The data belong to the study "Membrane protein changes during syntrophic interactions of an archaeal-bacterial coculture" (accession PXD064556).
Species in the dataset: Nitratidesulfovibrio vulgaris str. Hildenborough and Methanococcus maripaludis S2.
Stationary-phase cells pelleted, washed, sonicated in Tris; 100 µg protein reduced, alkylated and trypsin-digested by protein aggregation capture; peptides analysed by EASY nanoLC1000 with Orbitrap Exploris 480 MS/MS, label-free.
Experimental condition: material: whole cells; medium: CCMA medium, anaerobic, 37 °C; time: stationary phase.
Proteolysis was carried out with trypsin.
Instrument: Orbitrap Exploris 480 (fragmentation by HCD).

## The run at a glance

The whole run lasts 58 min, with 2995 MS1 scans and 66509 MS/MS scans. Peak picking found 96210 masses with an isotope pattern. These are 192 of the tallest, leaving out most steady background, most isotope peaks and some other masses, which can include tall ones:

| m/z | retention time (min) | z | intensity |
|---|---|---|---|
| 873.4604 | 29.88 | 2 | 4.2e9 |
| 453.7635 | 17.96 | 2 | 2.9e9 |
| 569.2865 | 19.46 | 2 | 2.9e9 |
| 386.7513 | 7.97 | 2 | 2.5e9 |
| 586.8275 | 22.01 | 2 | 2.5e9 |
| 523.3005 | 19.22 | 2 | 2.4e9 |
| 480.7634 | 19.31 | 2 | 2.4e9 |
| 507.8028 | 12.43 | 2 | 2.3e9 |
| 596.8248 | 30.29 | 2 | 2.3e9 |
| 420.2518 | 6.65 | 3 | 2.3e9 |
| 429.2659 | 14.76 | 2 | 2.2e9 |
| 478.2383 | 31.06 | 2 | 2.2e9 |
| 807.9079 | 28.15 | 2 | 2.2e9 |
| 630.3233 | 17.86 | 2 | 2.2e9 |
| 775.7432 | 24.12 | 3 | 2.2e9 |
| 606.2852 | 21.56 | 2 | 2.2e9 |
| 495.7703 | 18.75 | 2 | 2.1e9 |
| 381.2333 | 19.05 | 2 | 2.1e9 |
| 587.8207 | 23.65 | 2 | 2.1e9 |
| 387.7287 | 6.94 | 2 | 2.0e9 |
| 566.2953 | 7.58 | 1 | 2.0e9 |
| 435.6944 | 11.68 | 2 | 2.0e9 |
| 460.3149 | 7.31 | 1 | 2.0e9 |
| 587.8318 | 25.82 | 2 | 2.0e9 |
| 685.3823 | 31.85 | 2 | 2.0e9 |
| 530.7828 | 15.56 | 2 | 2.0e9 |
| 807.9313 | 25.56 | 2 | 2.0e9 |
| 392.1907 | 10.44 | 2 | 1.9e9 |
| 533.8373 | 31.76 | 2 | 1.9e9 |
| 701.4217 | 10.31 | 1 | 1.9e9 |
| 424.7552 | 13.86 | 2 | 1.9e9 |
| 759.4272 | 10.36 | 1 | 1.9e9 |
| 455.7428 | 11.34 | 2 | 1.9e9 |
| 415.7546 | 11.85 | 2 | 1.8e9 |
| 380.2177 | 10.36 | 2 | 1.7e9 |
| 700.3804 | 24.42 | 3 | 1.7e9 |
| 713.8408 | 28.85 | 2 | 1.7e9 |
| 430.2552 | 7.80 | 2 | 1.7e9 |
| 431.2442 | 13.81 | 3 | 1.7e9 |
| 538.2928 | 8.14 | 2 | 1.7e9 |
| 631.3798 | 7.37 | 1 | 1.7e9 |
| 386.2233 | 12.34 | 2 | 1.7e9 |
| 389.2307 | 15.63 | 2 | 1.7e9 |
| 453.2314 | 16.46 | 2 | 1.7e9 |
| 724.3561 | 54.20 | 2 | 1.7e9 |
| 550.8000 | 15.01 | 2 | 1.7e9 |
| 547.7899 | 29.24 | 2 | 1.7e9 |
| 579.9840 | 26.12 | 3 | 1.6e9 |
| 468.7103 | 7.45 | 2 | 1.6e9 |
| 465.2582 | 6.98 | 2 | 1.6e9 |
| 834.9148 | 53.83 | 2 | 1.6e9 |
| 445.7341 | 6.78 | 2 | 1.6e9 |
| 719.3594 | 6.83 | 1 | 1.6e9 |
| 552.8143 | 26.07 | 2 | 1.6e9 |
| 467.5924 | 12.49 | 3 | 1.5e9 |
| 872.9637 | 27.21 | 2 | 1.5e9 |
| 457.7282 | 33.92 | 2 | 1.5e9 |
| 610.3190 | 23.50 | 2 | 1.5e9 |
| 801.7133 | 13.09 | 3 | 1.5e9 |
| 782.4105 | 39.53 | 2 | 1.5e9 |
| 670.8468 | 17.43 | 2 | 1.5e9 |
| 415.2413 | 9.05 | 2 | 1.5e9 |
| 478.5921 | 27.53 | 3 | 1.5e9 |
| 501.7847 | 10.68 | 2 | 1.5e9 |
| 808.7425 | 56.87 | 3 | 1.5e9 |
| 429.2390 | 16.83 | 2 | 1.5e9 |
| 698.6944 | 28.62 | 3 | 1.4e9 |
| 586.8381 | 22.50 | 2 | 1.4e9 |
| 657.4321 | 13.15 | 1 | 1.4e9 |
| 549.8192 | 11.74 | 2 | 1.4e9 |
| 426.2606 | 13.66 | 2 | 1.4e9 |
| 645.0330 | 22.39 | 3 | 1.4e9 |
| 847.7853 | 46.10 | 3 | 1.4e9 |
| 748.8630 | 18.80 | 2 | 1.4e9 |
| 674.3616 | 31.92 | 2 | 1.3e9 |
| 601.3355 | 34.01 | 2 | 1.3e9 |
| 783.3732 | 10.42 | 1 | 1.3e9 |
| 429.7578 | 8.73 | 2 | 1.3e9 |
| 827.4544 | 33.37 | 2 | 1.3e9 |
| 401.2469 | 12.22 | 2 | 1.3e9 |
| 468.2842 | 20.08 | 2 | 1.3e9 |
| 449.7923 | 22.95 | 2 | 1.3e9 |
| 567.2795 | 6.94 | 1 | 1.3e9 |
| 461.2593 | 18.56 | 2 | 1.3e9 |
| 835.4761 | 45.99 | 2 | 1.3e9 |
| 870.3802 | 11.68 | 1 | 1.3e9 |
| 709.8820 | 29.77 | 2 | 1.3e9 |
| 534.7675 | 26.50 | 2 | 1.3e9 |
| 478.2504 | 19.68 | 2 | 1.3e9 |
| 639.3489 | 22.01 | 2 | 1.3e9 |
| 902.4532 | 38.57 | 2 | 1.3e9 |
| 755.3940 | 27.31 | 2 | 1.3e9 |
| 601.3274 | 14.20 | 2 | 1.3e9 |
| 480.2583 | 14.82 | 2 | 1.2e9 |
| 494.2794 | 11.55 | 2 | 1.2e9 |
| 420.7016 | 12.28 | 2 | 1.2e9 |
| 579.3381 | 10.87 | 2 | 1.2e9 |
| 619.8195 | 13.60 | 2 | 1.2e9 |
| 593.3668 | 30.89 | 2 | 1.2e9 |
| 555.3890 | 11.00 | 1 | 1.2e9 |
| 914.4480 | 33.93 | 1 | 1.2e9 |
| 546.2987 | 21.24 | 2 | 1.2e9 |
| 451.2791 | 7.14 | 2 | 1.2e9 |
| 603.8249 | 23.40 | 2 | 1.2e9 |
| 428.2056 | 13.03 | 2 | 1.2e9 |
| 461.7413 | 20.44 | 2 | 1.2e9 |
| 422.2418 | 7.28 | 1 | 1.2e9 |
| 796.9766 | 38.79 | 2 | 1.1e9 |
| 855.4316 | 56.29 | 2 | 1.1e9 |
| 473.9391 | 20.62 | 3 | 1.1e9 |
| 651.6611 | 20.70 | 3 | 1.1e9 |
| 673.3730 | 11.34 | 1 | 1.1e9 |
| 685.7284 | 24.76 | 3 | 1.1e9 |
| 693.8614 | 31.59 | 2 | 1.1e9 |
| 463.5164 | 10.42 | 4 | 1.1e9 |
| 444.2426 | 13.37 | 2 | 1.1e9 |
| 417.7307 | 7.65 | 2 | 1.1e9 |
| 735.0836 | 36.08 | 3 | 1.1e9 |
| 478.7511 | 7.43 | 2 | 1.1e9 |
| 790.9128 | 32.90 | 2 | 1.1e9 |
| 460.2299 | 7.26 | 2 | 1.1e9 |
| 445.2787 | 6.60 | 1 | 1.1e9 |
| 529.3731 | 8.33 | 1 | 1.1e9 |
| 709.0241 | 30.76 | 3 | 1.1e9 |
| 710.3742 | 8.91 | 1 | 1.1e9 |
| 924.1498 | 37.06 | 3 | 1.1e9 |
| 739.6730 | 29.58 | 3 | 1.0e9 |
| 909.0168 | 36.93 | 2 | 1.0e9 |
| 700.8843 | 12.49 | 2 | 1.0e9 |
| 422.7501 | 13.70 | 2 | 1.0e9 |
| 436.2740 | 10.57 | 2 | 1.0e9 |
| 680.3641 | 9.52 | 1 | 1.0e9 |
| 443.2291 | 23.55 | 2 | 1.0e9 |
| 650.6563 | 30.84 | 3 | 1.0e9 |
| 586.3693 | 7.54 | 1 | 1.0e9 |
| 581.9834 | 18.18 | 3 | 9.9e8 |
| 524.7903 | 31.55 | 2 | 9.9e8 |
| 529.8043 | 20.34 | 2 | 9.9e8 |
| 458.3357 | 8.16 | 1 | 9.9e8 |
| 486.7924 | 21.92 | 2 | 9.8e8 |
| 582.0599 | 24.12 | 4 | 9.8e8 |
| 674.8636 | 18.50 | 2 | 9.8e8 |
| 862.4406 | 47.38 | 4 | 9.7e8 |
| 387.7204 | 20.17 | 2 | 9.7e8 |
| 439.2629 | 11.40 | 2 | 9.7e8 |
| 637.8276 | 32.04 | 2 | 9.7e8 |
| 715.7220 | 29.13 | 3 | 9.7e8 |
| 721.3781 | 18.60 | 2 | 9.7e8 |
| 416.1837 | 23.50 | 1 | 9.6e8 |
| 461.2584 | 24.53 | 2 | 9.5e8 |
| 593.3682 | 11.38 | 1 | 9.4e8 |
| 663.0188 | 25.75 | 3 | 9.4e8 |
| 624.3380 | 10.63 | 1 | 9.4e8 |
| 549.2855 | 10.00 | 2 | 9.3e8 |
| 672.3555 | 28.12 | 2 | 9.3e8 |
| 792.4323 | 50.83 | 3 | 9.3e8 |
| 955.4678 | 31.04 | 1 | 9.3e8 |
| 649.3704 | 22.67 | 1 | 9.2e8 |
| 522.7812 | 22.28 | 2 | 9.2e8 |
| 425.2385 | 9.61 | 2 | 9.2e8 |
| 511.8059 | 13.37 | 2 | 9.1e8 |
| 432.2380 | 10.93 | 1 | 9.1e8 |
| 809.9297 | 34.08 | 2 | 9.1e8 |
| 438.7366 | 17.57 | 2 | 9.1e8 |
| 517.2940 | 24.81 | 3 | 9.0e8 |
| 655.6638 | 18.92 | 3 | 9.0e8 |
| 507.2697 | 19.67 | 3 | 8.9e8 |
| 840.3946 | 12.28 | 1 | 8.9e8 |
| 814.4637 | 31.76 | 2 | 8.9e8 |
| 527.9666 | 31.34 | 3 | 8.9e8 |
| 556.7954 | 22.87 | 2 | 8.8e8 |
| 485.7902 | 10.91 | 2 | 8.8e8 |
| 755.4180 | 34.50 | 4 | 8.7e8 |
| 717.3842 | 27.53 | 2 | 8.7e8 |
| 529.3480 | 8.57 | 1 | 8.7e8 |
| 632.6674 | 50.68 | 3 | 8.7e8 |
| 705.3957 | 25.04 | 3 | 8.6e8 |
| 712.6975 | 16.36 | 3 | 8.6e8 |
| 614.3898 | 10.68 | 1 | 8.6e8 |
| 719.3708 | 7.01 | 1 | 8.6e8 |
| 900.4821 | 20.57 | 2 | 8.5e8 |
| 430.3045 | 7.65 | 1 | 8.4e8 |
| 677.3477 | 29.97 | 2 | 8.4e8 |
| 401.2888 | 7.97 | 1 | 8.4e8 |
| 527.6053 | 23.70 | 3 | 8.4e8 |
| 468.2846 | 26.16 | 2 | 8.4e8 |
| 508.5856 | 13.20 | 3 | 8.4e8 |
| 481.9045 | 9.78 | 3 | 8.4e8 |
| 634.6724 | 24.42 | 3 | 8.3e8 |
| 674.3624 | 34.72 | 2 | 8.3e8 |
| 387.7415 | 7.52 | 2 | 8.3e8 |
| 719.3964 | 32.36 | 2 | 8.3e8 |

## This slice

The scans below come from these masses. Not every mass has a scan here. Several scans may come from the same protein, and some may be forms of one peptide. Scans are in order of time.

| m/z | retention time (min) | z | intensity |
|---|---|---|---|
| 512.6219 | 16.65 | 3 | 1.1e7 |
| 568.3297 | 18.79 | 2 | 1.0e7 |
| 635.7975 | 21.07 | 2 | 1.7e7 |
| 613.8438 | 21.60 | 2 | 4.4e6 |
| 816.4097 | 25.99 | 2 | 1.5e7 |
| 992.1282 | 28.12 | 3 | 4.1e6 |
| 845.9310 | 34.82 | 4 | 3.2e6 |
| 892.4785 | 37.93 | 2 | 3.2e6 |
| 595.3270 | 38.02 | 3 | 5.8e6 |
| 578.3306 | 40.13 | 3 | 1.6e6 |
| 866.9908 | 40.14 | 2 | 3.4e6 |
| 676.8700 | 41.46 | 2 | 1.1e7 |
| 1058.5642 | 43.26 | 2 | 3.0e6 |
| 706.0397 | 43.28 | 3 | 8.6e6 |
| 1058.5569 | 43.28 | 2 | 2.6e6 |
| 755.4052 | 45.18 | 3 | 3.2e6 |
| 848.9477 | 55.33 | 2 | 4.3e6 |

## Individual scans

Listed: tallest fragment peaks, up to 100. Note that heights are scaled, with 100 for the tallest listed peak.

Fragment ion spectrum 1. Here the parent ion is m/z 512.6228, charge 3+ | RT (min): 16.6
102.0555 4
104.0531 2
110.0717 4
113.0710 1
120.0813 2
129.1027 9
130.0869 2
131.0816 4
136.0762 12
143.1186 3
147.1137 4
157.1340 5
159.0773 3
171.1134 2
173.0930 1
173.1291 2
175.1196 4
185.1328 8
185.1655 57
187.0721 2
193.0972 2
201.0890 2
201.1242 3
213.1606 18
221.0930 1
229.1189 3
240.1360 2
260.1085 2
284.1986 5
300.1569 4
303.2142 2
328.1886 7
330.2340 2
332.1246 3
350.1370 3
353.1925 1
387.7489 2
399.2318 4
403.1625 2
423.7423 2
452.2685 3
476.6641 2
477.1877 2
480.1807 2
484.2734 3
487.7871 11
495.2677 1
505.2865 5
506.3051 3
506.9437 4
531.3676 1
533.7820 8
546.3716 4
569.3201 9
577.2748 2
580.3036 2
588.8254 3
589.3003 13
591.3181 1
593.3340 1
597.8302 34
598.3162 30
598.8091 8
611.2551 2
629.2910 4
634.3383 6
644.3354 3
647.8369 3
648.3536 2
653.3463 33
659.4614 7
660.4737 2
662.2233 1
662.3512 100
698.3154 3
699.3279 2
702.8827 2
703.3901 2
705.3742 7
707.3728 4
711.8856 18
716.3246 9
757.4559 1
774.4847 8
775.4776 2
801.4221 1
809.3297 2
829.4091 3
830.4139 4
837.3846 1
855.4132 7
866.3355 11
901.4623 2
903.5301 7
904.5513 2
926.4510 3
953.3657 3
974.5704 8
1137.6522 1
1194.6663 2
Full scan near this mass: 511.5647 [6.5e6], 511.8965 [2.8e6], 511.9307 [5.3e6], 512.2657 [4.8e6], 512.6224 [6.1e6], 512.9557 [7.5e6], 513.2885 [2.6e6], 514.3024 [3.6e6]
Marked peaks: y1 +K at 147.1137 | y2 +R at 303.2142 | y4 +TK(+14.02) at 546.3716 | y5 +I at 659.4614 | y5++ at 330.2340 | y6 +D at 774.4847 | y6++ at 387.7489 | y7 +E at 903.5301 | y7++ at 452.2685 | y8 +A at 974.5704 | y8++ at 487.7871 | y9++ +Y at 569.3201 | y10 +G at 1194.6663 | y10++ at 597.8302 | y11++ +E at 662.3512 | y12++ +V at 711.8856 | b2 +LV at 213.1606 | y1-H2O at 129.1027 | y1-NH3 at 130.0869 | y6-NH3 at 757.4559 | y10-H2O++ at 588.8254 | y11-H2O++ at 653.3463 | y12-H2O++ at 702.8827 | a2 at 185.1655 | p-NH3+++ at 506.9437 | int EG-CO at 159.0773 | int AE-CO at 173.0930 | int EG at 187.0721 | int GY-CO at 193.0972 | int AE at 201.0890 | int VE-CO at 201.1242 | int GY at 221.0930 | int VE at 229.1189 | int EGY-H2O at 332.1246 | int EGY at 350.1370 | immonium E at 102.0555 | immonium Y at 136.0762 | y12-H2O++ 13C at 703.3901
Call: LVEGYAEDITK(+14.02)RK 85%

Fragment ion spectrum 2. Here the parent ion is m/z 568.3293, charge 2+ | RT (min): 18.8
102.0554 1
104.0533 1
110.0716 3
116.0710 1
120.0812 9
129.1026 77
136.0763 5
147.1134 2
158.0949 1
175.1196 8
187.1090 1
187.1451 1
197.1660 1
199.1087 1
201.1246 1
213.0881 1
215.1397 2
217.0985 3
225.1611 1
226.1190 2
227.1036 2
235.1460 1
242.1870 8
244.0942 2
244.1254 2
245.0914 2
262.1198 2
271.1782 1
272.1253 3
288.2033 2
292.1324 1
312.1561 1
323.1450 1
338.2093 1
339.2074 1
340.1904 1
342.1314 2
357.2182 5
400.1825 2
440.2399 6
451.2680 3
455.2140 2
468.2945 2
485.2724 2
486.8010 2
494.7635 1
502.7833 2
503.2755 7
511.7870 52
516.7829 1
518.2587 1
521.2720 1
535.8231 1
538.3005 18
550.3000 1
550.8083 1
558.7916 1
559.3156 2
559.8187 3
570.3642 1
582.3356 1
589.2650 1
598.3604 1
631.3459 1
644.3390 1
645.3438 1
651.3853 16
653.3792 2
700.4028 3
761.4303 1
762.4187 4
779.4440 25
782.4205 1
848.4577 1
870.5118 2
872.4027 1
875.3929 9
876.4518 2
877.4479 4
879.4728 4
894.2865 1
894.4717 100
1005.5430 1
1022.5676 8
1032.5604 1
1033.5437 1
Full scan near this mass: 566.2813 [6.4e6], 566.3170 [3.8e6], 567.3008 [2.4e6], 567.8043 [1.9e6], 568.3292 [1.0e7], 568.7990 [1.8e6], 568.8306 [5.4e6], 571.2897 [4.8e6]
Marked peaks: y1 +R at 175.1196 | y2 +L at 288.2033 | y3 +Y at 451.2680 | y4 +S at 538.3005 | y5 +L at 651.3853 | y6 +Q at 779.4440 | y7 +D at 894.4717 | y8 +K at 1022.5676 | y8++ at 511.7870 | b2 +IK at 242.1870 | b3 +D at 357.2182 | b4 +Q at 485.2724 | b5 +L at 598.3604 | b7 +SY at 848.4577 | y1-NH3 at 158.0949 | y2-NH3 at 271.1782 | y4-NH3 at 521.2720 | y6-H2O at 761.4303 | y6-NH3 at 762.4187 | y7-NH3 at 877.4479 | y8-NH3 at 1005.5430 | y8-H2O++ at 502.7833 | y8-NH3++ at 503.2755 | b2-NH3 at 225.1611 | b3-H2O at 339.2074 | b3-NH3 at 340.1904 | a5 at 570.3642 | p-NH3++ at 559.8187 | int LS at 201.1246 | int DQ at 244.0942 | immonium Y at 136.0763
Call: IKDQLSYLR 99%

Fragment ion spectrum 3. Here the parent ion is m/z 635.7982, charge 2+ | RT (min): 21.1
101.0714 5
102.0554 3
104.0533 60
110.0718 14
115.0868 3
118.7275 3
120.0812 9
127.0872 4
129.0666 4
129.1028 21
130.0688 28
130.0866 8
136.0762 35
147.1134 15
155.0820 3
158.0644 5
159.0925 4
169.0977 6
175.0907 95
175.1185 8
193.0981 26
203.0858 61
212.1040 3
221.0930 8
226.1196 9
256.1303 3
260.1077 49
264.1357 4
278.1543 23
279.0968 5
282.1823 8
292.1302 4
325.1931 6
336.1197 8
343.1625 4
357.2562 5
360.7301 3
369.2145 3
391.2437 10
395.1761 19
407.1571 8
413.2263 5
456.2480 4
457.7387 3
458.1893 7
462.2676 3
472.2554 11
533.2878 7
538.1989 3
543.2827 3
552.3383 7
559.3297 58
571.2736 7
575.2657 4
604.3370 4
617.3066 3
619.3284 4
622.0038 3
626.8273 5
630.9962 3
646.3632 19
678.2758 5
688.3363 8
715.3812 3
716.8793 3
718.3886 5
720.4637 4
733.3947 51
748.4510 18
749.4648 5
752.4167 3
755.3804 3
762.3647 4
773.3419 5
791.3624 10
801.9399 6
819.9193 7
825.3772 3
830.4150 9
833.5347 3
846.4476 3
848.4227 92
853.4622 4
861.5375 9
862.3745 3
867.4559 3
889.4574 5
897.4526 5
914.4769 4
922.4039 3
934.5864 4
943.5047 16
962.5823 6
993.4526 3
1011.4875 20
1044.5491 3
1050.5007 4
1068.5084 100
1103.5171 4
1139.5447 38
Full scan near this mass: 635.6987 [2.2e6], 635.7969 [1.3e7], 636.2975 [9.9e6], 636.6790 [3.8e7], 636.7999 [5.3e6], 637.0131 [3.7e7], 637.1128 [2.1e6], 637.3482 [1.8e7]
Marked peaks: y1 +K at 147.1134 | y2 +M at 278.1543 | y3 +I at 391.2437 | y5 +PA at 559.3297 | y6 +S at 646.3632 | y7 +S at 733.3947 | y8 +D at 848.4227 | y9 +Y at 1011.4875 | y10 +G at 1068.5084 | y11 +A at 1139.5447 | b2 +MA at 203.0858 | b3 +G at 260.1077 | b5 +YD at 538.1989 | y1-H2O at 129.1028 | y1-NH3 at 130.0866 | y7-H2O at 715.3812 | y8-H2O at 830.4150 | y10-H2O at 1050.5007 | a2 at 175.0907 | int AG-CO at 101.0714 | int AG at 129.0666 | int PA at 169.0977 | int GY-CO at 193.0981 | int GY at 221.0930 | int SPA at 256.1303 | int YD at 279.0968 | int PAI at 282.1823 | int AGY at 292.1302 | int GYD at 336.1197 | int SSPA at 343.1625 | int SPAI at 369.2145 | int AGYD at 407.1571 | int PAIM at 413.2263 | immonium M at 104.0533 | immonium Y at 136.0762
Call: MAGYDSSPAIMK 99%
Another precursor seems to contribute: RPQLGPVLTPQVHAYTK [z=3] - y6 at 718.3886 | b7 at 748.4510 | y7 at 846.4476 | b8 at 861.5375 | y8 at 943.5047 | b9 at 962.5823 | y9 at 1044.5491

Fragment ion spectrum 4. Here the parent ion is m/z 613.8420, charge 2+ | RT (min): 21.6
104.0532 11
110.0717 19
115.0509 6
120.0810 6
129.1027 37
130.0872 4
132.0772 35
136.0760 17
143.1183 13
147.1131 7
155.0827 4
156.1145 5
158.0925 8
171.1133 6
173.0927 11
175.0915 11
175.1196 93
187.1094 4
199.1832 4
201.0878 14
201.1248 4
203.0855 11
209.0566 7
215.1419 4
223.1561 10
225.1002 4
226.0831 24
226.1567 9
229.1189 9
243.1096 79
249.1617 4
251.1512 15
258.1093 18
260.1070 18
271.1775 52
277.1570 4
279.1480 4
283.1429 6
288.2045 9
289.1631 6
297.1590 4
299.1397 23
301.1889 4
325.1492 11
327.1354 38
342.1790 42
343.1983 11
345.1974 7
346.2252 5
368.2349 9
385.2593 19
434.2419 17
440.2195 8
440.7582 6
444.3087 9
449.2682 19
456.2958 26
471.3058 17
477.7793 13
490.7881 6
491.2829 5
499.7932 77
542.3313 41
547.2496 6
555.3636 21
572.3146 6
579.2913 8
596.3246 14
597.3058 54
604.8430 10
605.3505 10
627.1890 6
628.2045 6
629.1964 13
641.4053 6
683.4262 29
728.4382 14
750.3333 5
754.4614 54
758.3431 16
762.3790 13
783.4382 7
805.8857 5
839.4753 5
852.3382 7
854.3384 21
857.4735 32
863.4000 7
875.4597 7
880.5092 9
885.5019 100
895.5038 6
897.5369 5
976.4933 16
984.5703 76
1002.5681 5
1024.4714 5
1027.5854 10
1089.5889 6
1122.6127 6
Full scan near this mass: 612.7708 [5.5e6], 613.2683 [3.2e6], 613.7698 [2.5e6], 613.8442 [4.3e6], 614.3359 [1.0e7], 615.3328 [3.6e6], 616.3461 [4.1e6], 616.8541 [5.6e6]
Marked peaks: y1 +R at 175.1196 | y2 +L at 288.2045 | y3 +P at 385.2593 | y4 +A at 456.2958 | y5 +V at 555.3636 | y6 +Q at 683.4262 | y7 +A at 754.4614 | y8 +M at 885.5019 | y9 +V at 984.5703 | b2 +NQ at 243.1096 | b3 +V at 342.1790 | y1-NH3 at 158.0925 | y2-NH3 at 271.1775 | y3-NH3 at 368.2349 | b2-H2O at 225.1002 | b2-NH3 at 226.0831 | b3-NH3 at 325.1492 | int VA-CO at 143.1183 | int VA at 171.1133 | int MA-CO at 175.0915 | int MA at 203.0855 | immonium M at 104.0532
Call: NQVMAQVAPLR 99%

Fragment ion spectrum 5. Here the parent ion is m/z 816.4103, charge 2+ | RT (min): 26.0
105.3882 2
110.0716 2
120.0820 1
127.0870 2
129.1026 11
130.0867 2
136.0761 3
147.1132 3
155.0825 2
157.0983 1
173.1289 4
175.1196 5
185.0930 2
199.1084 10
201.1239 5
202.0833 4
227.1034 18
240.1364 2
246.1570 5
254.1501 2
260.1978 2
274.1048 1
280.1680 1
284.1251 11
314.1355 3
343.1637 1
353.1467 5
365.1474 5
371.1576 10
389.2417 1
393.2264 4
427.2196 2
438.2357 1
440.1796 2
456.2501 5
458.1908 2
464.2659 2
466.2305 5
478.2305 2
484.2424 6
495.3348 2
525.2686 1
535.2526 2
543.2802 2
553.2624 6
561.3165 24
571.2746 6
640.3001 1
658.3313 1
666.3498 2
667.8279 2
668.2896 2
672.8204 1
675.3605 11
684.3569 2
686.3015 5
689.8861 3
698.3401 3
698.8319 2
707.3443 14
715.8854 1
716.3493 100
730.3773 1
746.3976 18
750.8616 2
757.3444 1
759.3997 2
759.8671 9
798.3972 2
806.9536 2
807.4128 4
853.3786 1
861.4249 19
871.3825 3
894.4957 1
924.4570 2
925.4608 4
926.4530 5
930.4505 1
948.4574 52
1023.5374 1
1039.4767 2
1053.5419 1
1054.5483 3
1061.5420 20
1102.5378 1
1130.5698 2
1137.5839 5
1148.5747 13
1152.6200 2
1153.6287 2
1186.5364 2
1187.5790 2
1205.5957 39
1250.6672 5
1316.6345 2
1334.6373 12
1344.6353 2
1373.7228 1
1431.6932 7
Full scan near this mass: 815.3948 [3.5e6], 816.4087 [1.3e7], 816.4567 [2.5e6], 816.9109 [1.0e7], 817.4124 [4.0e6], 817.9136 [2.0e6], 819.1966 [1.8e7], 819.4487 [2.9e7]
Marked peaks: y1 +R at 175.1196 | y2 +A at 246.1570 | y3 +F at 393.2264 | y4 +A at 464.2659 | y5 +P at 561.3165 | y6 +N at 675.3605 | y7 +A at 746.3976 | y8 +D at 861.4249 | y9 +S at 948.4574 | y10 +L at 1061.5420 | y11 +S at 1148.5747 | y12 +G at 1205.5957 | y13 +E at 1334.6373 | y13++ at 667.8279 | y14 +P at 1431.6932 | y14++ at 716.3493 | y15++ +S at 759.8671 | b2 +LS at 201.1239 | b4 +PE at 427.2196 | b5 +G at 484.2424 | b6 +S at 571.2746 | b7 +L at 684.3569 | y6-NH3 at 658.3313 | y9-H2O at 930.4505 | y11-H2O at 1130.5698 | y12-H2O at 1187.5790 | y13-H2O at 1316.6345 | y14-H2O++ at 707.3443 | y15-H2O++ at 750.8616 | b3-H2O at 280.1680 | b5-H2O at 466.2305 | b6-H2O at 553.2624 | b7-H2O at 666.3498 | a2 at 173.1289 | a5 at 456.2501 | a6 at 543.2802 | int SP-CO at 157.0983 | int SP at 185.0930 | int PE-CO at 199.1084 | int PE at 227.1034 | int EGS at 274.1048 | int PEG at 284.1251 | int SPE at 314.1355 | int SPEG at 371.1576 | immonium F at 120.0820
Call: LSPEGSLSDANPAFAR 99%
Another precursor seems to contribute: GPVKINEYTQIELK [z=2] - y1 at 147.1132 | b2 at 155.0825 | b3 at 254.1501 | y2 at 260.1978 | y3 at 389.2417 | b5 at 495.3348 | y7 at 894.4957 | y8 at 1023.5374 | y9 at 1137.5839 | y10 at 1250.6672

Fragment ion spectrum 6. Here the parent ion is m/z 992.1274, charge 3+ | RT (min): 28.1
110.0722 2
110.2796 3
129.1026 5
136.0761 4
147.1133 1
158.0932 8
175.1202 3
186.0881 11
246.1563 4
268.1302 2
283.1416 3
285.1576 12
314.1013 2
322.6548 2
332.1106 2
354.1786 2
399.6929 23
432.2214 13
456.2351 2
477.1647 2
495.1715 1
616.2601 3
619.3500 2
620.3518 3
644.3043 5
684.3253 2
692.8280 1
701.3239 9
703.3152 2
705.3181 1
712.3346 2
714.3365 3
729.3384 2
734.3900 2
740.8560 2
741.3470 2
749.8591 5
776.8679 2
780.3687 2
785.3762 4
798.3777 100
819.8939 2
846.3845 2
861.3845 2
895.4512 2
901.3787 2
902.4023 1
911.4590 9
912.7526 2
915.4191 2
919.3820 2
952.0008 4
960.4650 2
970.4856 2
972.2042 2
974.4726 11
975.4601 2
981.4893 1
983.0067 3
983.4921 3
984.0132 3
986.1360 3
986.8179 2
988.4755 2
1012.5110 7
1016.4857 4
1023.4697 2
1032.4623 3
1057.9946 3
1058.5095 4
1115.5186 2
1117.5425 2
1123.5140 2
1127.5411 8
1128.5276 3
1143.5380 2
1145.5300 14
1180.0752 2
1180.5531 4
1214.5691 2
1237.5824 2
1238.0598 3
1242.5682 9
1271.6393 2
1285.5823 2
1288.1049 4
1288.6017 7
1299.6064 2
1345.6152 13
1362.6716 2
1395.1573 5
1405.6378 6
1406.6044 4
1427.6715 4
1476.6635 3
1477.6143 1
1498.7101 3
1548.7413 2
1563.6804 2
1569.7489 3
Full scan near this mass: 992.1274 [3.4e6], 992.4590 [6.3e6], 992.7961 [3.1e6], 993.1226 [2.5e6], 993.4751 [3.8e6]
Marked peaks: y1 +R at 175.1202 | y2 +A at 246.1563 | y4 +GE at 432.2214 | y6 +PD at 644.3043 | y6++ at 322.6548 | y7 +G at 701.3239 | y8 +P at 798.3777 | y8++ at 399.6929 | y9 +L at 911.4590 | y9++ at 456.2351 | y10 +T at 1012.5110 | y11 +D at 1127.5411 | y13 +YD at 1405.6378 | y13++ at 703.3152 | y14 +A at 1476.6635 | y18++ at 915.4191 | y20++ +RE at 1057.9946 | y21++ +M at 1123.5140 | y22++ +L at 1180.0752 | y23++ +D at 1237.5824 | y24++ +T at 1288.1049 | y25++ +D at 1345.6152 | y26++ +V at 1395.1573 | b2 +NA at 186.0881 | b3 +V at 285.1576 | b6 +DTD at 616.2601 | b7 +L at 729.3384 | b9 +MR at 1016.4857 | b10 +E at 1145.5300 | b11 +P at 1242.5682 | b12 +G at 1299.6064 | b13 +Q at 1427.6715 | b13++ at 714.3365 | b14 +A at 1498.7101 | b14++ at 749.8591 | b15 +A at 1569.7489 | b15++ at 785.3762 | b19++ at 1032.4623 | b23++ at 1214.5691 | y8-H2O at 780.3687 | b3-NH3 at 268.1302 | b13-H2O++ at 705.3181 | b14-H2O++ at 740.8560 | b14-NH3++ at 741.3470 | b15-NH3++ at 776.8679 | b19-H2O++ at 1023.4697 | b21-H2O++ at 1128.5276 | a2 at 158.0932 | a10 at 1117.5425 | p-H2O+++ at 986.1360 | int PGQ at 283.1416 | int DTD-H2O at 314.1013 | int DTD at 332.1106 | int PGQA at 354.1786 | int YDDT at 495.1715 | immonium Y at 136.0761 | y24++ 13C at 1288.6017
Call: NAVDTDLMREPGQAAYDDTLPGPDGEAR 99%

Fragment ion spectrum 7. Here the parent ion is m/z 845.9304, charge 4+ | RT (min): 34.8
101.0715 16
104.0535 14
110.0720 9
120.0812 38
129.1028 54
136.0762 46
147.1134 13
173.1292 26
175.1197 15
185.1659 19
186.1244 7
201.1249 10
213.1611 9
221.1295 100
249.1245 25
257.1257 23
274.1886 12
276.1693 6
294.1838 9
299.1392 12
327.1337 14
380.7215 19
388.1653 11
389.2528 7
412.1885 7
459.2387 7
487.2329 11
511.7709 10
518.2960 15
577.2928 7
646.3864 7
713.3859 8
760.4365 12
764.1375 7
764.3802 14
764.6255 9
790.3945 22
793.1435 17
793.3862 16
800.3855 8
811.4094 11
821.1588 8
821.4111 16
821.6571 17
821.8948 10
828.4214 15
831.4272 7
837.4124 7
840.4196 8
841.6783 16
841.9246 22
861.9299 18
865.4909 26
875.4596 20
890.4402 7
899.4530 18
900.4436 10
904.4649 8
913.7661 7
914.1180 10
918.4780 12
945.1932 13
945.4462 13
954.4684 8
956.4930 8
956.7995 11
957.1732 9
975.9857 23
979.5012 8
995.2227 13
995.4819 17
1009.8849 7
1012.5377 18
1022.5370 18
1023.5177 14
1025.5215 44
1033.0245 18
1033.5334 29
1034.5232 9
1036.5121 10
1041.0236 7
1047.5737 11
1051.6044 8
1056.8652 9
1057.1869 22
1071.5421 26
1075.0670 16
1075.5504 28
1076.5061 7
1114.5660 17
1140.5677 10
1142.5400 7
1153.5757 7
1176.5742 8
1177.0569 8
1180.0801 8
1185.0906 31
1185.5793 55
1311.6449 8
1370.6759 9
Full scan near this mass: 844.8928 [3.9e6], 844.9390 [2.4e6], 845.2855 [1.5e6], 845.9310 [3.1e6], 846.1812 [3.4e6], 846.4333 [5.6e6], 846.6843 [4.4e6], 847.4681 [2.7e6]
Marked peaks: y1 +R at 175.1197 | y2 +T at 276.1693 | y3 +L at 389.2528 | y4 +E at 518.2960 | y5 +K at 646.3864 | y6 +N at 760.4365 | y6++ at 380.7215 | y7 +D at 875.4596 | y8 +F at 1022.5370 | y8++ at 511.7709 | y9 +M at 1153.5757 | y9++ at 577.2928 | y19++ at 1185.0906 | y19+++ at 790.3945 | y24+++ at 956.4930 | y26++++ +GE at 764.1375 | y27+++ +D at 1056.8652 | y28++++ +L at 821.1588 | b2 +VL at 213.1611 | b7 at 713.3859 | b8 +D at 828.4214 | b9 +A at 899.4530 | b10 +I at 1012.5377 | b19++ at 1033.0245 | b20++ +Y at 1114.5660 | b21++ +M at 1180.0801 | y3-H2O++ at 186.1244 | y19-NH3++ at 1176.5742 | a2 at 185.1659 | p-NH3++++ at 841.6783 | immonium M at 104.0535 | immonium F at 120.0812 | immonium Y at 136.0762 | y28++++ 13C at 821.4111 | y28++++ 13C2 at 821.6571 | p-NH3++++ 13C at 841.9246 | b19++ 13C at 1033.5334
Call: VLDGEKADAIPIIERADEEYMFDNKELTR 99%

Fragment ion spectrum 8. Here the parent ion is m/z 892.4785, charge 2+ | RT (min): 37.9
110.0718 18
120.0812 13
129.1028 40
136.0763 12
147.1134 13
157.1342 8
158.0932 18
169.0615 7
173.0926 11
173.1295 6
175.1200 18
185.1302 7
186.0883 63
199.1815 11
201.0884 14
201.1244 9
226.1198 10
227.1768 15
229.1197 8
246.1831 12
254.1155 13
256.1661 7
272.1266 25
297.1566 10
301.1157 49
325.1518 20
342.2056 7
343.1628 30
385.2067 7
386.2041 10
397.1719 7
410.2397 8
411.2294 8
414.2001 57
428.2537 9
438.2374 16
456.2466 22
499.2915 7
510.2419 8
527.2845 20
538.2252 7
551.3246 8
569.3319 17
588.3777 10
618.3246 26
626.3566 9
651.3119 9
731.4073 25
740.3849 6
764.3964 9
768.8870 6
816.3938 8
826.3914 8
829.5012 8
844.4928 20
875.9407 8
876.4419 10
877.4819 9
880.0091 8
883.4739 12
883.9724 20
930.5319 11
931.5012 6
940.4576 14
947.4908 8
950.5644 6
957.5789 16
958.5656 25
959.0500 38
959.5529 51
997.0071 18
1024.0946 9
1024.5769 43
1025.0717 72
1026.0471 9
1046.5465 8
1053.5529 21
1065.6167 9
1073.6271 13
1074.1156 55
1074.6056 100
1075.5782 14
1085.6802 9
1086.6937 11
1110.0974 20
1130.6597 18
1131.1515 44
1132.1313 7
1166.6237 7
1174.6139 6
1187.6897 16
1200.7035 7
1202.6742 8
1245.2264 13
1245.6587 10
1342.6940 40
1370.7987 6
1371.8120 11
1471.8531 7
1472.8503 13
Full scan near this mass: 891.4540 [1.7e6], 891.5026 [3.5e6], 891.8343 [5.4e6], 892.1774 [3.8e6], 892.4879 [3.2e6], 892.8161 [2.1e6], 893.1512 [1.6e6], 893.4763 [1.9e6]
Marked peaks: y1 +R at 175.1200 | y7 at 731.4073 | y8 +L at 844.4928 | y9 +L at 957.5789 | b2 +QG at 186.0883 | b8++ at 414.2001 | b10 +LL at 1053.5529 | b10++ at 527.2845 | b2-NH3 at 169.0615 | a2 at 158.0932 | p-H2O++ at 883.4739 | p-NH3++ at 883.9724
Call: QGRPAMDALLSGLDLAR 90%
Another precursor seems to contribute: EAAAILLIEVDGHPAQVEDDAATVVK [z=3] - y1 at 147.1134 | b2 at 201.0884 | y2 at 246.1831 | b3 at 272.1266 | b4 at 343.1628 | b5 at 456.2466 | b6 at 569.3319 | y6 at 588.3777 | y10 at 1046.5465 | y13 at 1342.6940

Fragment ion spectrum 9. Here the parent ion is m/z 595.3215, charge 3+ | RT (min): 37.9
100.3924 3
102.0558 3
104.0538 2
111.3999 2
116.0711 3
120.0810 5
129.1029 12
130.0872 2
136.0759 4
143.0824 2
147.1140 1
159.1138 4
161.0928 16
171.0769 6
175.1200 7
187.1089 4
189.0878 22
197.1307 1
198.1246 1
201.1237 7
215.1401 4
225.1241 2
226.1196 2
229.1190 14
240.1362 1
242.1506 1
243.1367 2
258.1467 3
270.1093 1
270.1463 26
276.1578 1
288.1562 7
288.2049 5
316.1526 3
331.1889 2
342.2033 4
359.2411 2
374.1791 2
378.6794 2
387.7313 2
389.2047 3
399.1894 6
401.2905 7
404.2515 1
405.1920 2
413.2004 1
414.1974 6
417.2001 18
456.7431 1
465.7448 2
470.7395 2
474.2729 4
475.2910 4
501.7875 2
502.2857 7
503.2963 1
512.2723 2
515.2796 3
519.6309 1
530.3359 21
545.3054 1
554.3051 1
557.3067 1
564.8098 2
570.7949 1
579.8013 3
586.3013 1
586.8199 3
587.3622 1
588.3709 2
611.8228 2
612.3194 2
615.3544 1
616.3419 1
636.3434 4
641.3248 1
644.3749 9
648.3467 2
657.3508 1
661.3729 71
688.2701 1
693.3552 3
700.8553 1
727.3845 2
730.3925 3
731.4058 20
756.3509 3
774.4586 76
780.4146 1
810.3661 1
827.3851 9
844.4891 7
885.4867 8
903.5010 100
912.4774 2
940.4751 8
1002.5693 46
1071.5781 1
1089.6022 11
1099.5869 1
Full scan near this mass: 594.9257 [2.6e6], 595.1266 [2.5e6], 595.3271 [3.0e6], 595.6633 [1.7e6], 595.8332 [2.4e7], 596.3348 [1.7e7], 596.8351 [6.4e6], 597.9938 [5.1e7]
Same neutral mass as scan 8, at another charge and at about the same time. The peaks in common include scan 8's b8++, y1, y7 and y8.
Marked peaks: y1 +R at 175.1200 | y3 +LA at 359.2411 | y4 +D at 474.2729 | y5 +L at 587.3622 | y6 +G at 644.3749 | y7 +S at 731.4058 | y8 +L at 844.4891 | b6 at 641.3248 | b7 +D at 756.3509 | b7++ at 378.6794 | b8 +A at 827.3851 | b8++ at 414.1974 | b9 +L at 940.4751 | b9++ at 470.7395 | b11++ +LS at 570.7949 | b8-NH3 at 810.3661 | b8-H2O++ at 405.1920 | a9 at 912.4774 | immonium M at 104.0538
Call: QGRPAMDALLSGLDLAR 90%
Another precursor seems to contribute: TSVEIMELLR [z=2] - b2 at 189.0878 | b3 at 288.1562 | y2 at 288.2049 | y3 at 401.2905 | b4 at 417.2001 | y4 at 530.3359 | y5 at 661.3729 | y6 at 774.4586 | y7 at 903.5010 | y8 at 1002.5693 | y9 at 1089.6022

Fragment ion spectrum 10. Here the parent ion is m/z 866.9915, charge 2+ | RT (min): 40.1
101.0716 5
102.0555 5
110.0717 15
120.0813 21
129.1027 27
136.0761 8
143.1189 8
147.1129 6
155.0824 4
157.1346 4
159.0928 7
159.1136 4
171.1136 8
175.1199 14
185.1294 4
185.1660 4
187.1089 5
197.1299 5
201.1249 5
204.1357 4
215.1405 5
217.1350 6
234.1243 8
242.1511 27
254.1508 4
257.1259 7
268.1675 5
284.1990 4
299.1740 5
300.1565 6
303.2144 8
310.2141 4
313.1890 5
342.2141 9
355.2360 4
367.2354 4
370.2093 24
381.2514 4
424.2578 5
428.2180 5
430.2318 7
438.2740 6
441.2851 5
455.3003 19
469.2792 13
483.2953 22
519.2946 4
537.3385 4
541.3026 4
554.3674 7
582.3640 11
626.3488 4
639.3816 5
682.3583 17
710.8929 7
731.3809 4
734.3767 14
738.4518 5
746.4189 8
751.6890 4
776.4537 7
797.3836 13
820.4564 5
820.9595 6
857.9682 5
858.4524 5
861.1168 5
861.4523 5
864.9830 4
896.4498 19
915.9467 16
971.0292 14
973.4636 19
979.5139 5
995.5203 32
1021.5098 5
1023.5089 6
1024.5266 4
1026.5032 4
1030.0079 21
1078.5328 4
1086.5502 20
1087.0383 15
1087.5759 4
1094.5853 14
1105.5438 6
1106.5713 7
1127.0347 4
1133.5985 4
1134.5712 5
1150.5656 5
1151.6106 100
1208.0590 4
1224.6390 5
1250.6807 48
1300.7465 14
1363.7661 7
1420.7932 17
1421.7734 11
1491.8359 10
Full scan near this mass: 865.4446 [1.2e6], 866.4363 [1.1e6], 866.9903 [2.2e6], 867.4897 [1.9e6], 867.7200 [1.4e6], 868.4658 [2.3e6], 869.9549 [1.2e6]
Marked peaks: y1 +K at 147.1129 | y2 +R at 303.2144 | y4 +TD at 519.2946 | y5 +Y at 682.3583 | y6 +D at 797.3836 | y7 +V at 896.4498 | y8 +V at 995.5203 | y9 +V at 1094.5853 | y10 +G at 1151.6106 | y11 +V at 1250.6807 | y12 +L at 1363.7661 | y13 +G at 1420.7932 | y13++ at 710.8929 | y14 +A at 1491.8359 | y14++ at 746.4189 | b3 +GAI at 242.1511 | b4 +A at 313.1890 | b5 +G at 370.2093 | b6 +L at 483.2953 | b7 +V at 582.3640 | b8 +G at 639.3816 | b9 +V at 738.4518 | y1-H2O at 129.1027 | y10-H2O at 1133.5985 | y10-NH3 at 1134.5712 | a2 at 101.0716 | a5 at 342.2141 | a6 at 455.3003 | a7 at 554.3674 | p-H2O++ at 857.9682 | int AI-CO at 157.1346 | int AI at 185.1294 | immonium Y at 136.0761
Call: GAIAGLVGVVVDYTDRK 99%
Another precursor seems to contribute: AVIAWNGEKWVGDVPDGGWKPGEKLPFIMIR [z=4] - b2 at 171.1136 | y1 at 175.1199 | b3 at 284.1990 | b4 at 355.2360 | y6 at 776.4537 | y11 at 1300.7465

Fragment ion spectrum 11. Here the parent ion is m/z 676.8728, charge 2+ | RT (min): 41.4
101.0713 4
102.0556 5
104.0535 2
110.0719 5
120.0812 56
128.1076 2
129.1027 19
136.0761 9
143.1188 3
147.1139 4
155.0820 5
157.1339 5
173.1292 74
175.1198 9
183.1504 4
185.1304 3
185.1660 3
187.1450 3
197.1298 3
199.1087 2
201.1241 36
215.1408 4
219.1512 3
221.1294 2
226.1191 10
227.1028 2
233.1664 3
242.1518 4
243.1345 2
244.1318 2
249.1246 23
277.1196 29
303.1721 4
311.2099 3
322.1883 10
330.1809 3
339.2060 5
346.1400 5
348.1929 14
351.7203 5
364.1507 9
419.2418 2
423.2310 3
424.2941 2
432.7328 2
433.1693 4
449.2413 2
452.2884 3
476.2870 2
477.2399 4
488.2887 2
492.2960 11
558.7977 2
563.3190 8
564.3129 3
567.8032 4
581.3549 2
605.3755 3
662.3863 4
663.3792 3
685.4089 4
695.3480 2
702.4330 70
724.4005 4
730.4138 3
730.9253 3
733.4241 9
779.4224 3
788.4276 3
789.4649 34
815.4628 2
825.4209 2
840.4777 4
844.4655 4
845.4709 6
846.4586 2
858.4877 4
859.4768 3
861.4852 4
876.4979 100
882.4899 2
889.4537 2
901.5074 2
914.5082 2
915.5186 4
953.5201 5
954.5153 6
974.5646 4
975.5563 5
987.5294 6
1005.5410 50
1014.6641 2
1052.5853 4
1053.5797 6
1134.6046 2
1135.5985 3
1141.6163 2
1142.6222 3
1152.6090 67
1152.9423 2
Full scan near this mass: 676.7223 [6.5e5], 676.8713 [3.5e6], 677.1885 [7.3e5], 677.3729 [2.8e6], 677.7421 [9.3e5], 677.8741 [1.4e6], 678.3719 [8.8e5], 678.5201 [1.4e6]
Marked peaks: y1 +R at 175.1198 | y2 +F at 322.1883 | y4 +GI at 492.2960 | y5 +L at 605.3755 | y6 +P at 702.4330 | y6++ at 351.7203 | y7 +S at 789.4649 | y8 +S at 876.4979 | y9 +E at 1005.5410 | y10 +F at 1152.6090 | b2 +SI at 201.1241 | b3 +F at 348.1929 | b4 +E at 477.2399 | y6-NH3 at 685.4089 | y8-H2O at 858.4877 | y8-NH3 at 859.4768 | y9-H2O at 987.5294 | y10-H2O at 1134.6046 | y10-H2O++ at 567.8032 | b3-H2O at 330.1809 | a2 at 173.1292 | a4 at 449.2413 | int FE-CO at 249.1246 | int FE at 277.1196 | int FES-H2O at 346.1400 | int FES at 364.1507 | immonium E at 102.0556 | immonium F at 120.0812 | y10-H2O 13C at 1135.5985
Call: SIFESSPLGIFR 90%

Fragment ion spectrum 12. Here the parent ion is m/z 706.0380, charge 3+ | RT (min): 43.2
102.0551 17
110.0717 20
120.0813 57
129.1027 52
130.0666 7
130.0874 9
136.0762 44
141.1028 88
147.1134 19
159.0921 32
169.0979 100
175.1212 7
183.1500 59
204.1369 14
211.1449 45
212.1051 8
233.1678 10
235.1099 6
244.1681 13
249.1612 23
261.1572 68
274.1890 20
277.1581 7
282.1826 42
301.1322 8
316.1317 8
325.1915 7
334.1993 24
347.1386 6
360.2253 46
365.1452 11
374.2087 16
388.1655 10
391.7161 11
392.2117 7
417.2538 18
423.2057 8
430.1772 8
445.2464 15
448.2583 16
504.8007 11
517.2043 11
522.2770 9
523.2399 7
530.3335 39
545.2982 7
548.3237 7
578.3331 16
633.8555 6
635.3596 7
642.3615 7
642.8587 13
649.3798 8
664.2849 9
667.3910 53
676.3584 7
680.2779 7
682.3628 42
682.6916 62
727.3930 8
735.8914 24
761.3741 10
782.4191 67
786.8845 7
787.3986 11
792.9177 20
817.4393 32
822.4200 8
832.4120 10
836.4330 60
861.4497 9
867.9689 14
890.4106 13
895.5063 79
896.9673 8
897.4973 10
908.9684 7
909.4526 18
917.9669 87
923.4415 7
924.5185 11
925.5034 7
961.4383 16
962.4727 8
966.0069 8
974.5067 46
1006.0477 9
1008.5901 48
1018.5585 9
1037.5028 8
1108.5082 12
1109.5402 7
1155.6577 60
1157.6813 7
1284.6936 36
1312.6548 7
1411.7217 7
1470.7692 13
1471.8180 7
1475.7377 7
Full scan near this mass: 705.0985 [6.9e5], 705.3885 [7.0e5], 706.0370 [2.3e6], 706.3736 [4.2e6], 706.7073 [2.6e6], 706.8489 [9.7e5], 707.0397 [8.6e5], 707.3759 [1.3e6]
Marked peaks: y1 +K at 147.1134 | y2 +G at 204.1369 | y3 +G at 261.1572 | y4 +V at 360.2253 | y6 +GI at 530.3335 | y7 +H at 667.3910 | y7++ at 334.1993 | y8 +D at 782.4191 | y8++ at 391.7161 | y9 +L at 895.5063 | y9++ at 448.2583 | y10 +L at 1008.5901 | y10++ at 504.8007 | y11 +F at 1155.6577 | y11++ at 578.3331 | y12 +E at 1284.6936 | y12++ at 642.8587 | y13 +W at 1470.7692 | y13++ at 735.8914 | y14++ +N at 792.9177 | y15++ +S at 836.4330 | y16++ +Y at 917.9669 | y17++ +L at 974.5067 | y18+++ +P at 682.3628 | b2 +AP at 169.0979 | b3 +L at 282.1826 | b4 +Y at 445.2464 | b7 +SNW at 832.4120 | b8 +E at 961.4383 | b9 +F at 1108.5082 | y1-H2O at 129.1027 | y1-NH3 at 130.0874 | y12-H2O++ at 633.8555 | y16-H2O++ at 908.9684 | y16-NH3++ at 909.4526 | y17-NH3++ at 966.0069 | a2 at 141.1028 | a4 at 417.2538 | int PL-CO at 183.1500 | int PL at 211.1449 | int LY-CO at 249.1612 | int LY at 277.1581 | int NW at 301.1322 | int WE at 316.1317 | int YSN-H2O at 347.1386 | int YSN at 365.1452 | int PLY at 374.2087 | int SNW at 388.1655 | int NWE at 430.1772 | int SNWE at 517.2043 | immonium E at 102.0551 | immonium H at 110.0717 | immonium F at 120.0813 | immonium Y at 136.0762 | immonium W at 159.0921 | y18+++ 13C at 682.6916
Call: APLYSNWEFLLDHGIVGGK 99%

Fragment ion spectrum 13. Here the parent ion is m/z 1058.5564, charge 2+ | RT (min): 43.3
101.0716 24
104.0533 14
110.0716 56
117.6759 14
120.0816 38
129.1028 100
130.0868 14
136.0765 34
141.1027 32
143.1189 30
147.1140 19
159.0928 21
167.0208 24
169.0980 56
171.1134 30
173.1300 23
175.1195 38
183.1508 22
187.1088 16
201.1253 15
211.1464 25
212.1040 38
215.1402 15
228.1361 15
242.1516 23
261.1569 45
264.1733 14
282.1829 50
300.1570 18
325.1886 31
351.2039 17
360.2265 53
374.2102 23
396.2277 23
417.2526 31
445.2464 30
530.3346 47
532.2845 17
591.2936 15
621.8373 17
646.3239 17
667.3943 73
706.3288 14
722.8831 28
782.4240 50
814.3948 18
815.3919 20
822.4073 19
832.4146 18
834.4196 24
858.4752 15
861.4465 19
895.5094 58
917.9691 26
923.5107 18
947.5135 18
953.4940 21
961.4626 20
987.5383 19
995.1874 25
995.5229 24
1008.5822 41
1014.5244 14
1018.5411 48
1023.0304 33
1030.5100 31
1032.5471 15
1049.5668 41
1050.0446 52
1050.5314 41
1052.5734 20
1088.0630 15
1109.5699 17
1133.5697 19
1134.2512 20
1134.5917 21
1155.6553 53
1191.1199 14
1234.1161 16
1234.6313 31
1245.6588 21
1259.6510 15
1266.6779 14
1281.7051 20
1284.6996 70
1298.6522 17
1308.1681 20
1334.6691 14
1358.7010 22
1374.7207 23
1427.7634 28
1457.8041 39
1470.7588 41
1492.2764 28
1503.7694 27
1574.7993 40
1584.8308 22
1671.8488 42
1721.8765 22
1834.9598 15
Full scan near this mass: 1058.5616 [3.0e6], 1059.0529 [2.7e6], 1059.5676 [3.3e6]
The same neutral mass as scan 12, at another charge and at about the same time. The peaks in common include that scan's y7, y8, y9, y10, y11, y12, y13 and y16++.
Marked peaks: y1 +K at 147.1140 | y3 +GG at 261.1569 | y4 +V at 360.2265 | y6 +GI at 530.3346 | y7 +H at 667.3943 | y8 +D at 782.4240 | y9 +L at 895.5094 | y10 +L at 1008.5822 | y11 +F at 1155.6553 | y12 +E at 1284.6996 | y13 +W at 1470.7588 | y14 +N at 1584.8308 | y15 +S at 1671.8488 | y16 +Y at 1834.9598 | y16++ at 917.9691 | y18++ +PL at 1023.0304 | b2 +AP at 169.0980 | b3 +L at 282.1829 | b4 +Y at 445.2464 | b5 +S at 532.2845 | b6 +N at 646.3239 | b7 +W at 832.4146 | b8 +E at 961.4626 | b11 +FLL at 1334.6691 | b14++ +DHG at 822.4073 | y1-H2O at 129.1028 | y1-NH3 at 130.0868 | y2-NH3 at 187.1088 | y12-H2O at 1266.6779 | y18-NH3++ at 1014.5244 | b3-H2O at 264.1733 | b7-H2O at 814.3948 | b7-NH3 at 815.3919 | a2 at 141.1027 | a4 at 417.2526 | p-H2O++ at 1049.5668 | p-NH3++ at 1050.0446 | int GI-CO at 143.1189 | int GI at 171.1134 | int PL-CO at 183.1508 | int PL at 211.1464 | int PLY at 374.2102 | immonium H at 110.0716 | immonium F at 120.0816 | immonium Y at 136.0765 | immonium W at 159.0928
Call: APLYSNWEFLLDHGIVGGK 99%

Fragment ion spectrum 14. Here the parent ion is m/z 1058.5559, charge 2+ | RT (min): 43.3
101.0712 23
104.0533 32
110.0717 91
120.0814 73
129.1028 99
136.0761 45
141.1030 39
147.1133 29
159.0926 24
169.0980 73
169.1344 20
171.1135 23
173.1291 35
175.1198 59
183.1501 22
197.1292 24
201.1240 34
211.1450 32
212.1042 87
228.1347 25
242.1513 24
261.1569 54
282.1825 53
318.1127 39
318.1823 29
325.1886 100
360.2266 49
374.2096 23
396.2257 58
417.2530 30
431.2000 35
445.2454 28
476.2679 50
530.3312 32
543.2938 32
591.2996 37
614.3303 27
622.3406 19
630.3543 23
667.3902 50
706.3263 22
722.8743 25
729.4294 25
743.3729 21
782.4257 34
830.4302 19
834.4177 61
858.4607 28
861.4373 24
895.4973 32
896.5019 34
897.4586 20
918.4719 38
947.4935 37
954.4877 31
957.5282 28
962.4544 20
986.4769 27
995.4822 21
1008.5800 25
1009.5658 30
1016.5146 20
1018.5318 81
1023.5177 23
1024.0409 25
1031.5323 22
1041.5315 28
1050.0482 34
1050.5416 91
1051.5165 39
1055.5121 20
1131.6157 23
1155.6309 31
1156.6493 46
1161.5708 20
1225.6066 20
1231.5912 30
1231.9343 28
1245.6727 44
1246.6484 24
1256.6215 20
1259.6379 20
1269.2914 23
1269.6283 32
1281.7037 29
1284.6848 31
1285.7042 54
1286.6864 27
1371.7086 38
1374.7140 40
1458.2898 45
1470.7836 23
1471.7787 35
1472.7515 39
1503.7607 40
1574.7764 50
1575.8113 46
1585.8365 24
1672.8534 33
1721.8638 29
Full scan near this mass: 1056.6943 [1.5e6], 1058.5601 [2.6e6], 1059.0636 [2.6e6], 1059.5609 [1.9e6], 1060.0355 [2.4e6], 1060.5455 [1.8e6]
The same precursor as scan 13 and at about the same time. The peaks in common include that scan's y4, y6, y7, y8, y9, y10, y12 and y13.
Marked peaks: y1 +K at 147.1133 | y3 +GG at 261.1569 | y4 +V at 360.2266 | y6 +GI at 530.3312 | y7 +H at 667.3902 | y8 +D at 782.4257 | y9 +L at 895.4973 | y10 +L at 1008.5800 | y12 +EF at 1284.6848 | y13 +W at 1470.7836 | b2 +AP at 169.0980 | b3 +L at 282.1825 | b4 +Y at 445.2454 | y1-H2O at 129.1028 | a2 at 141.1030 | a4 at 417.2530 | p-NH3++ at 1050.0482 | int PLY at 374.2096 | immonium H at 110.0717 | immonium F at 120.0814 | immonium Y at 136.0761 | immonium W at 159.0926 | y9 13C at 896.5019 | y13 13C at 1471.7787
Call: APLYSNWEFLLDHGIVGGK 99%

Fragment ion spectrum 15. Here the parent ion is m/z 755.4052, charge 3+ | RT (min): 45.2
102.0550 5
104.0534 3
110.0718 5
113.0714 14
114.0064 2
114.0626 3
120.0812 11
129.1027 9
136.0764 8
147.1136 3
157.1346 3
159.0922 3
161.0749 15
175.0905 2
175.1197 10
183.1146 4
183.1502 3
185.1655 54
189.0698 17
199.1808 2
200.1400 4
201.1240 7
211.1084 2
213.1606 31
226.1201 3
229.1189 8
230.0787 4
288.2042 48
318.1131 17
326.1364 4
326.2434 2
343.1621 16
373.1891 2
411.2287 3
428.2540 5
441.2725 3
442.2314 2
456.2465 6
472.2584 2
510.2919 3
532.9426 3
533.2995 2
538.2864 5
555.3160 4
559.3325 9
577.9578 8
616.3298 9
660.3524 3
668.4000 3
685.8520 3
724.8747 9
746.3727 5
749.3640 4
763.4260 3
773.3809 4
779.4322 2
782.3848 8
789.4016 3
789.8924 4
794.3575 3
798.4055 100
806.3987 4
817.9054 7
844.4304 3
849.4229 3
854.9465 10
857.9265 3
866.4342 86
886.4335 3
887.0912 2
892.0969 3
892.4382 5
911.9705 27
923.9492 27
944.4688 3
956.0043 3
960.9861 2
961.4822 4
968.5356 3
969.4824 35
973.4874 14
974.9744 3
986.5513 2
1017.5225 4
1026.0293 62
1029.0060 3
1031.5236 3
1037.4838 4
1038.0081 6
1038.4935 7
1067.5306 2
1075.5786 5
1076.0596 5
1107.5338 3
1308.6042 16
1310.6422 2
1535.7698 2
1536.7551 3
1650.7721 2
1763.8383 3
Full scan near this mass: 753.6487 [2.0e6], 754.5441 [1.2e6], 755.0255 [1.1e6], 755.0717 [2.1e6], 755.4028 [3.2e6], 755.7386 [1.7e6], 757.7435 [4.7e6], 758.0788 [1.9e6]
Marked peaks: y1 +R at 175.1197 | y2 +L at 288.2042 | y4 +RD at 559.3325 | y7 +WTD at 961.4822 | y10++ +FVY at 685.8520 | y12++ +PQ at 798.4055 | y13++ +I at 854.9465 | y14++ +N at 911.9705 | y15++ +D at 969.4824 | y16++ +L at 1026.0293 | b2 +LV at 213.1606 | b3 +L at 326.2434 | b4 +D at 441.2725 | b5 +N at 555.3160 | b6 +I at 668.4000 | y7-NH3 at 944.4688 | y8-NH3 at 1107.5338 | y12-H2O++ at 789.4016 | y12-NH3++ at 789.8924 | b5-NH3 at 538.2864 | a2 at 185.1655 | int LD-CO at 201.1240 | int PQ at 226.1201 | int LD at 229.1189 | int DN at 230.0787 | int LDN at 343.1621 | int PQF at 373.1891 | int VLDN at 442.2314 | int LDNI at 456.2465 | int PQFV at 472.2584 | immonium F at 120.0812 | immonium Y at 136.0764 | immonium W at 159.0922
Call: LVLDNIPQFVYWTDRDLR with an M+1 precursor 99%

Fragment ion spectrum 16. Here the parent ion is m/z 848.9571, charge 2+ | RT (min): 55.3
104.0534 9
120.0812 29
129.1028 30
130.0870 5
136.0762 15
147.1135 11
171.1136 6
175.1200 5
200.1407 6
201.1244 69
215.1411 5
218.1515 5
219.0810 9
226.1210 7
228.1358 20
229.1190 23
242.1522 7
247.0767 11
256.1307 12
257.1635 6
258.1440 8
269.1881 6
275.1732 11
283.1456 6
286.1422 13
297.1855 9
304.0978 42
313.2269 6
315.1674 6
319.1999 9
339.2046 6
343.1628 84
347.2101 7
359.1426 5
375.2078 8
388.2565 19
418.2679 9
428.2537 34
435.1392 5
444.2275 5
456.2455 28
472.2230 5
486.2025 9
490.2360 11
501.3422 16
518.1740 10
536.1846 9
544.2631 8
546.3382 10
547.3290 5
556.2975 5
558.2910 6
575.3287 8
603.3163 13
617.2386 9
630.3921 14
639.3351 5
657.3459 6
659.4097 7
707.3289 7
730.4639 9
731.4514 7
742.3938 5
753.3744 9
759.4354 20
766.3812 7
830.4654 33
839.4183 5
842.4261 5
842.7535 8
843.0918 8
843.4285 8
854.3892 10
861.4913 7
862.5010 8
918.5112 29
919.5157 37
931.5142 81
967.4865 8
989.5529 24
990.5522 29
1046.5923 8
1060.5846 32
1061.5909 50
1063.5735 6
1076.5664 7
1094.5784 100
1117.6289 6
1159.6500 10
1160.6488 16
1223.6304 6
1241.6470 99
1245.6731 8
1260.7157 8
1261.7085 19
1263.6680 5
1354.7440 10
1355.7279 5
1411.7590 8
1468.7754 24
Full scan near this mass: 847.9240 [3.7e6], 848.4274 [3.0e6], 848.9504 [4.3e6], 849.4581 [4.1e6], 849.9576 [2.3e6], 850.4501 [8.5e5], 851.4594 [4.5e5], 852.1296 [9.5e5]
Marked peaks: y1 +K at 147.1135 | y2 +Q at 275.1732 | y3 +L at 388.2565 | y4 +L at 501.3422 | y6 +EE at 759.4354 | y7 +A at 830.4654 | y8 +T at 931.5142 | y9 +Y at 1094.5784 | y10 +F at 1241.6470 | y11 +L at 1354.7440 | y12 +G at 1411.7590 | y13 +G at 1468.7754 | b2 +DI at 229.1190 | b3 +G at 286.1422 | b4 +G at 343.1628 | b5 +L at 456.2455 | b6 +F at 603.3163 | b7 +Y at 766.3812 | y1-H2O at 129.1028 | y1-NH3 at 130.0870 | y2-H2O at 257.1635 | y9-H2O at 1076.5664 | y10-H2O at 1223.6304 | a2 at 201.1244 | a3 at 258.1440 | a4 at 315.1674 | a5 at 428.2537 | int IG at 171.1136 | int IGG at 228.1358 | int LQ at 242.1522 | int GGLF at 375.2078 | immonium F at 120.0812 | immonium Y at 136.0762
Call: DIGGLFYTAEELLQK 90%
Another precursor seems to contribute: DMGMTVAAGMAIQVTAK [z=2] - y2 at 218.1515 | b2 at 247.0767 | b3 at 304.0978 | y3 at 319.1999 | y4 at 418.2679 | b4 at 435.1392 | b5 at 536.1846 | y6 at 659.4097 | y8 at 861.4913 | y9 at 918.5112 | y10 at 989.5529 | y11 at 1060.5846 | y12 at 1159.6500

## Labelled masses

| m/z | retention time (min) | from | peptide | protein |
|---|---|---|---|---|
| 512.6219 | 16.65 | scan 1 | LVEGYAEDITK(+14.02)RK | histidine kinase (Q726T4) |
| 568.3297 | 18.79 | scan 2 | IKDQLSYLR | histidine kinase (Q726T4) |
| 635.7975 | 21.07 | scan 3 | MAGYDSSPAIMK | histidine kinase (Q726T4) |
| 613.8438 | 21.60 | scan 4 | NQVMAQVAPLR | histidine kinase (Q726T4) |
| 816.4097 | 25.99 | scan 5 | LSPEGSLSDANPAFAR | histidine kinase (Q726T4) |
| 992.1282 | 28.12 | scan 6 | NAVDTDLMREPGQAAYDDTLPGPDGEAR | histidine kinase (Q726T4) |
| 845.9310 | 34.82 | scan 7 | VLDGEKADAIPIIERADEEYMFDNKELTR | histidine kinase (Q726T4) |
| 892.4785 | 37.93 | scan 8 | QGRPAMDALLSGLDLAR | histidine kinase (Q726T4) |
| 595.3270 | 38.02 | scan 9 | QGRPAMDALLSGLDLAR | histidine kinase (Q726T4) |
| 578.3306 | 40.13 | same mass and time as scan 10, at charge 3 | GAIAGLVGVVVDYTDRK | histidine kinase (Q726T4) |
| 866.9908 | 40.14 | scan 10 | GAIAGLVGVVVDYTDRK | histidine kinase (Q726T4) |
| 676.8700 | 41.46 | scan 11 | SIFESSPLGIFR | histidine kinase (Q726T4) |
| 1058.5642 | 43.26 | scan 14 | APLYSNWEFLLDHGIVGGK | histidine kinase (Q726T4) |
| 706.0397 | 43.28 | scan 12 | APLYSNWEFLLDHGIVGGK | histidine kinase (Q726T4) |
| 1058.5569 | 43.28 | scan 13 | APLYSNWEFLLDHGIVGGK | histidine kinase (Q726T4) |
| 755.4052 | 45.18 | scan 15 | LVLDNIPQFVYWTDRDLR with an M+1 precursor | histidine kinase (Q726T4) |
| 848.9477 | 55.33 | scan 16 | DIGGLFYTAEELLQK | histidine kinase (Q726T4) |

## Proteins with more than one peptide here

- Scans 1, 2, 3, 4, 5, 6, 7, 8, 9, 10, 11, 12, 13, 14, 15 and 16: 13 peptides of histidine kinase (DVU_3022, Q726T4, Nitratidesulfovibrio vulgaris). These scans cover residues 193-203, 240-254, 261-279, 297-325, 385-393, 447-474, 488-504, 519-575, 614-626 and 641-658 of its 1139 residues.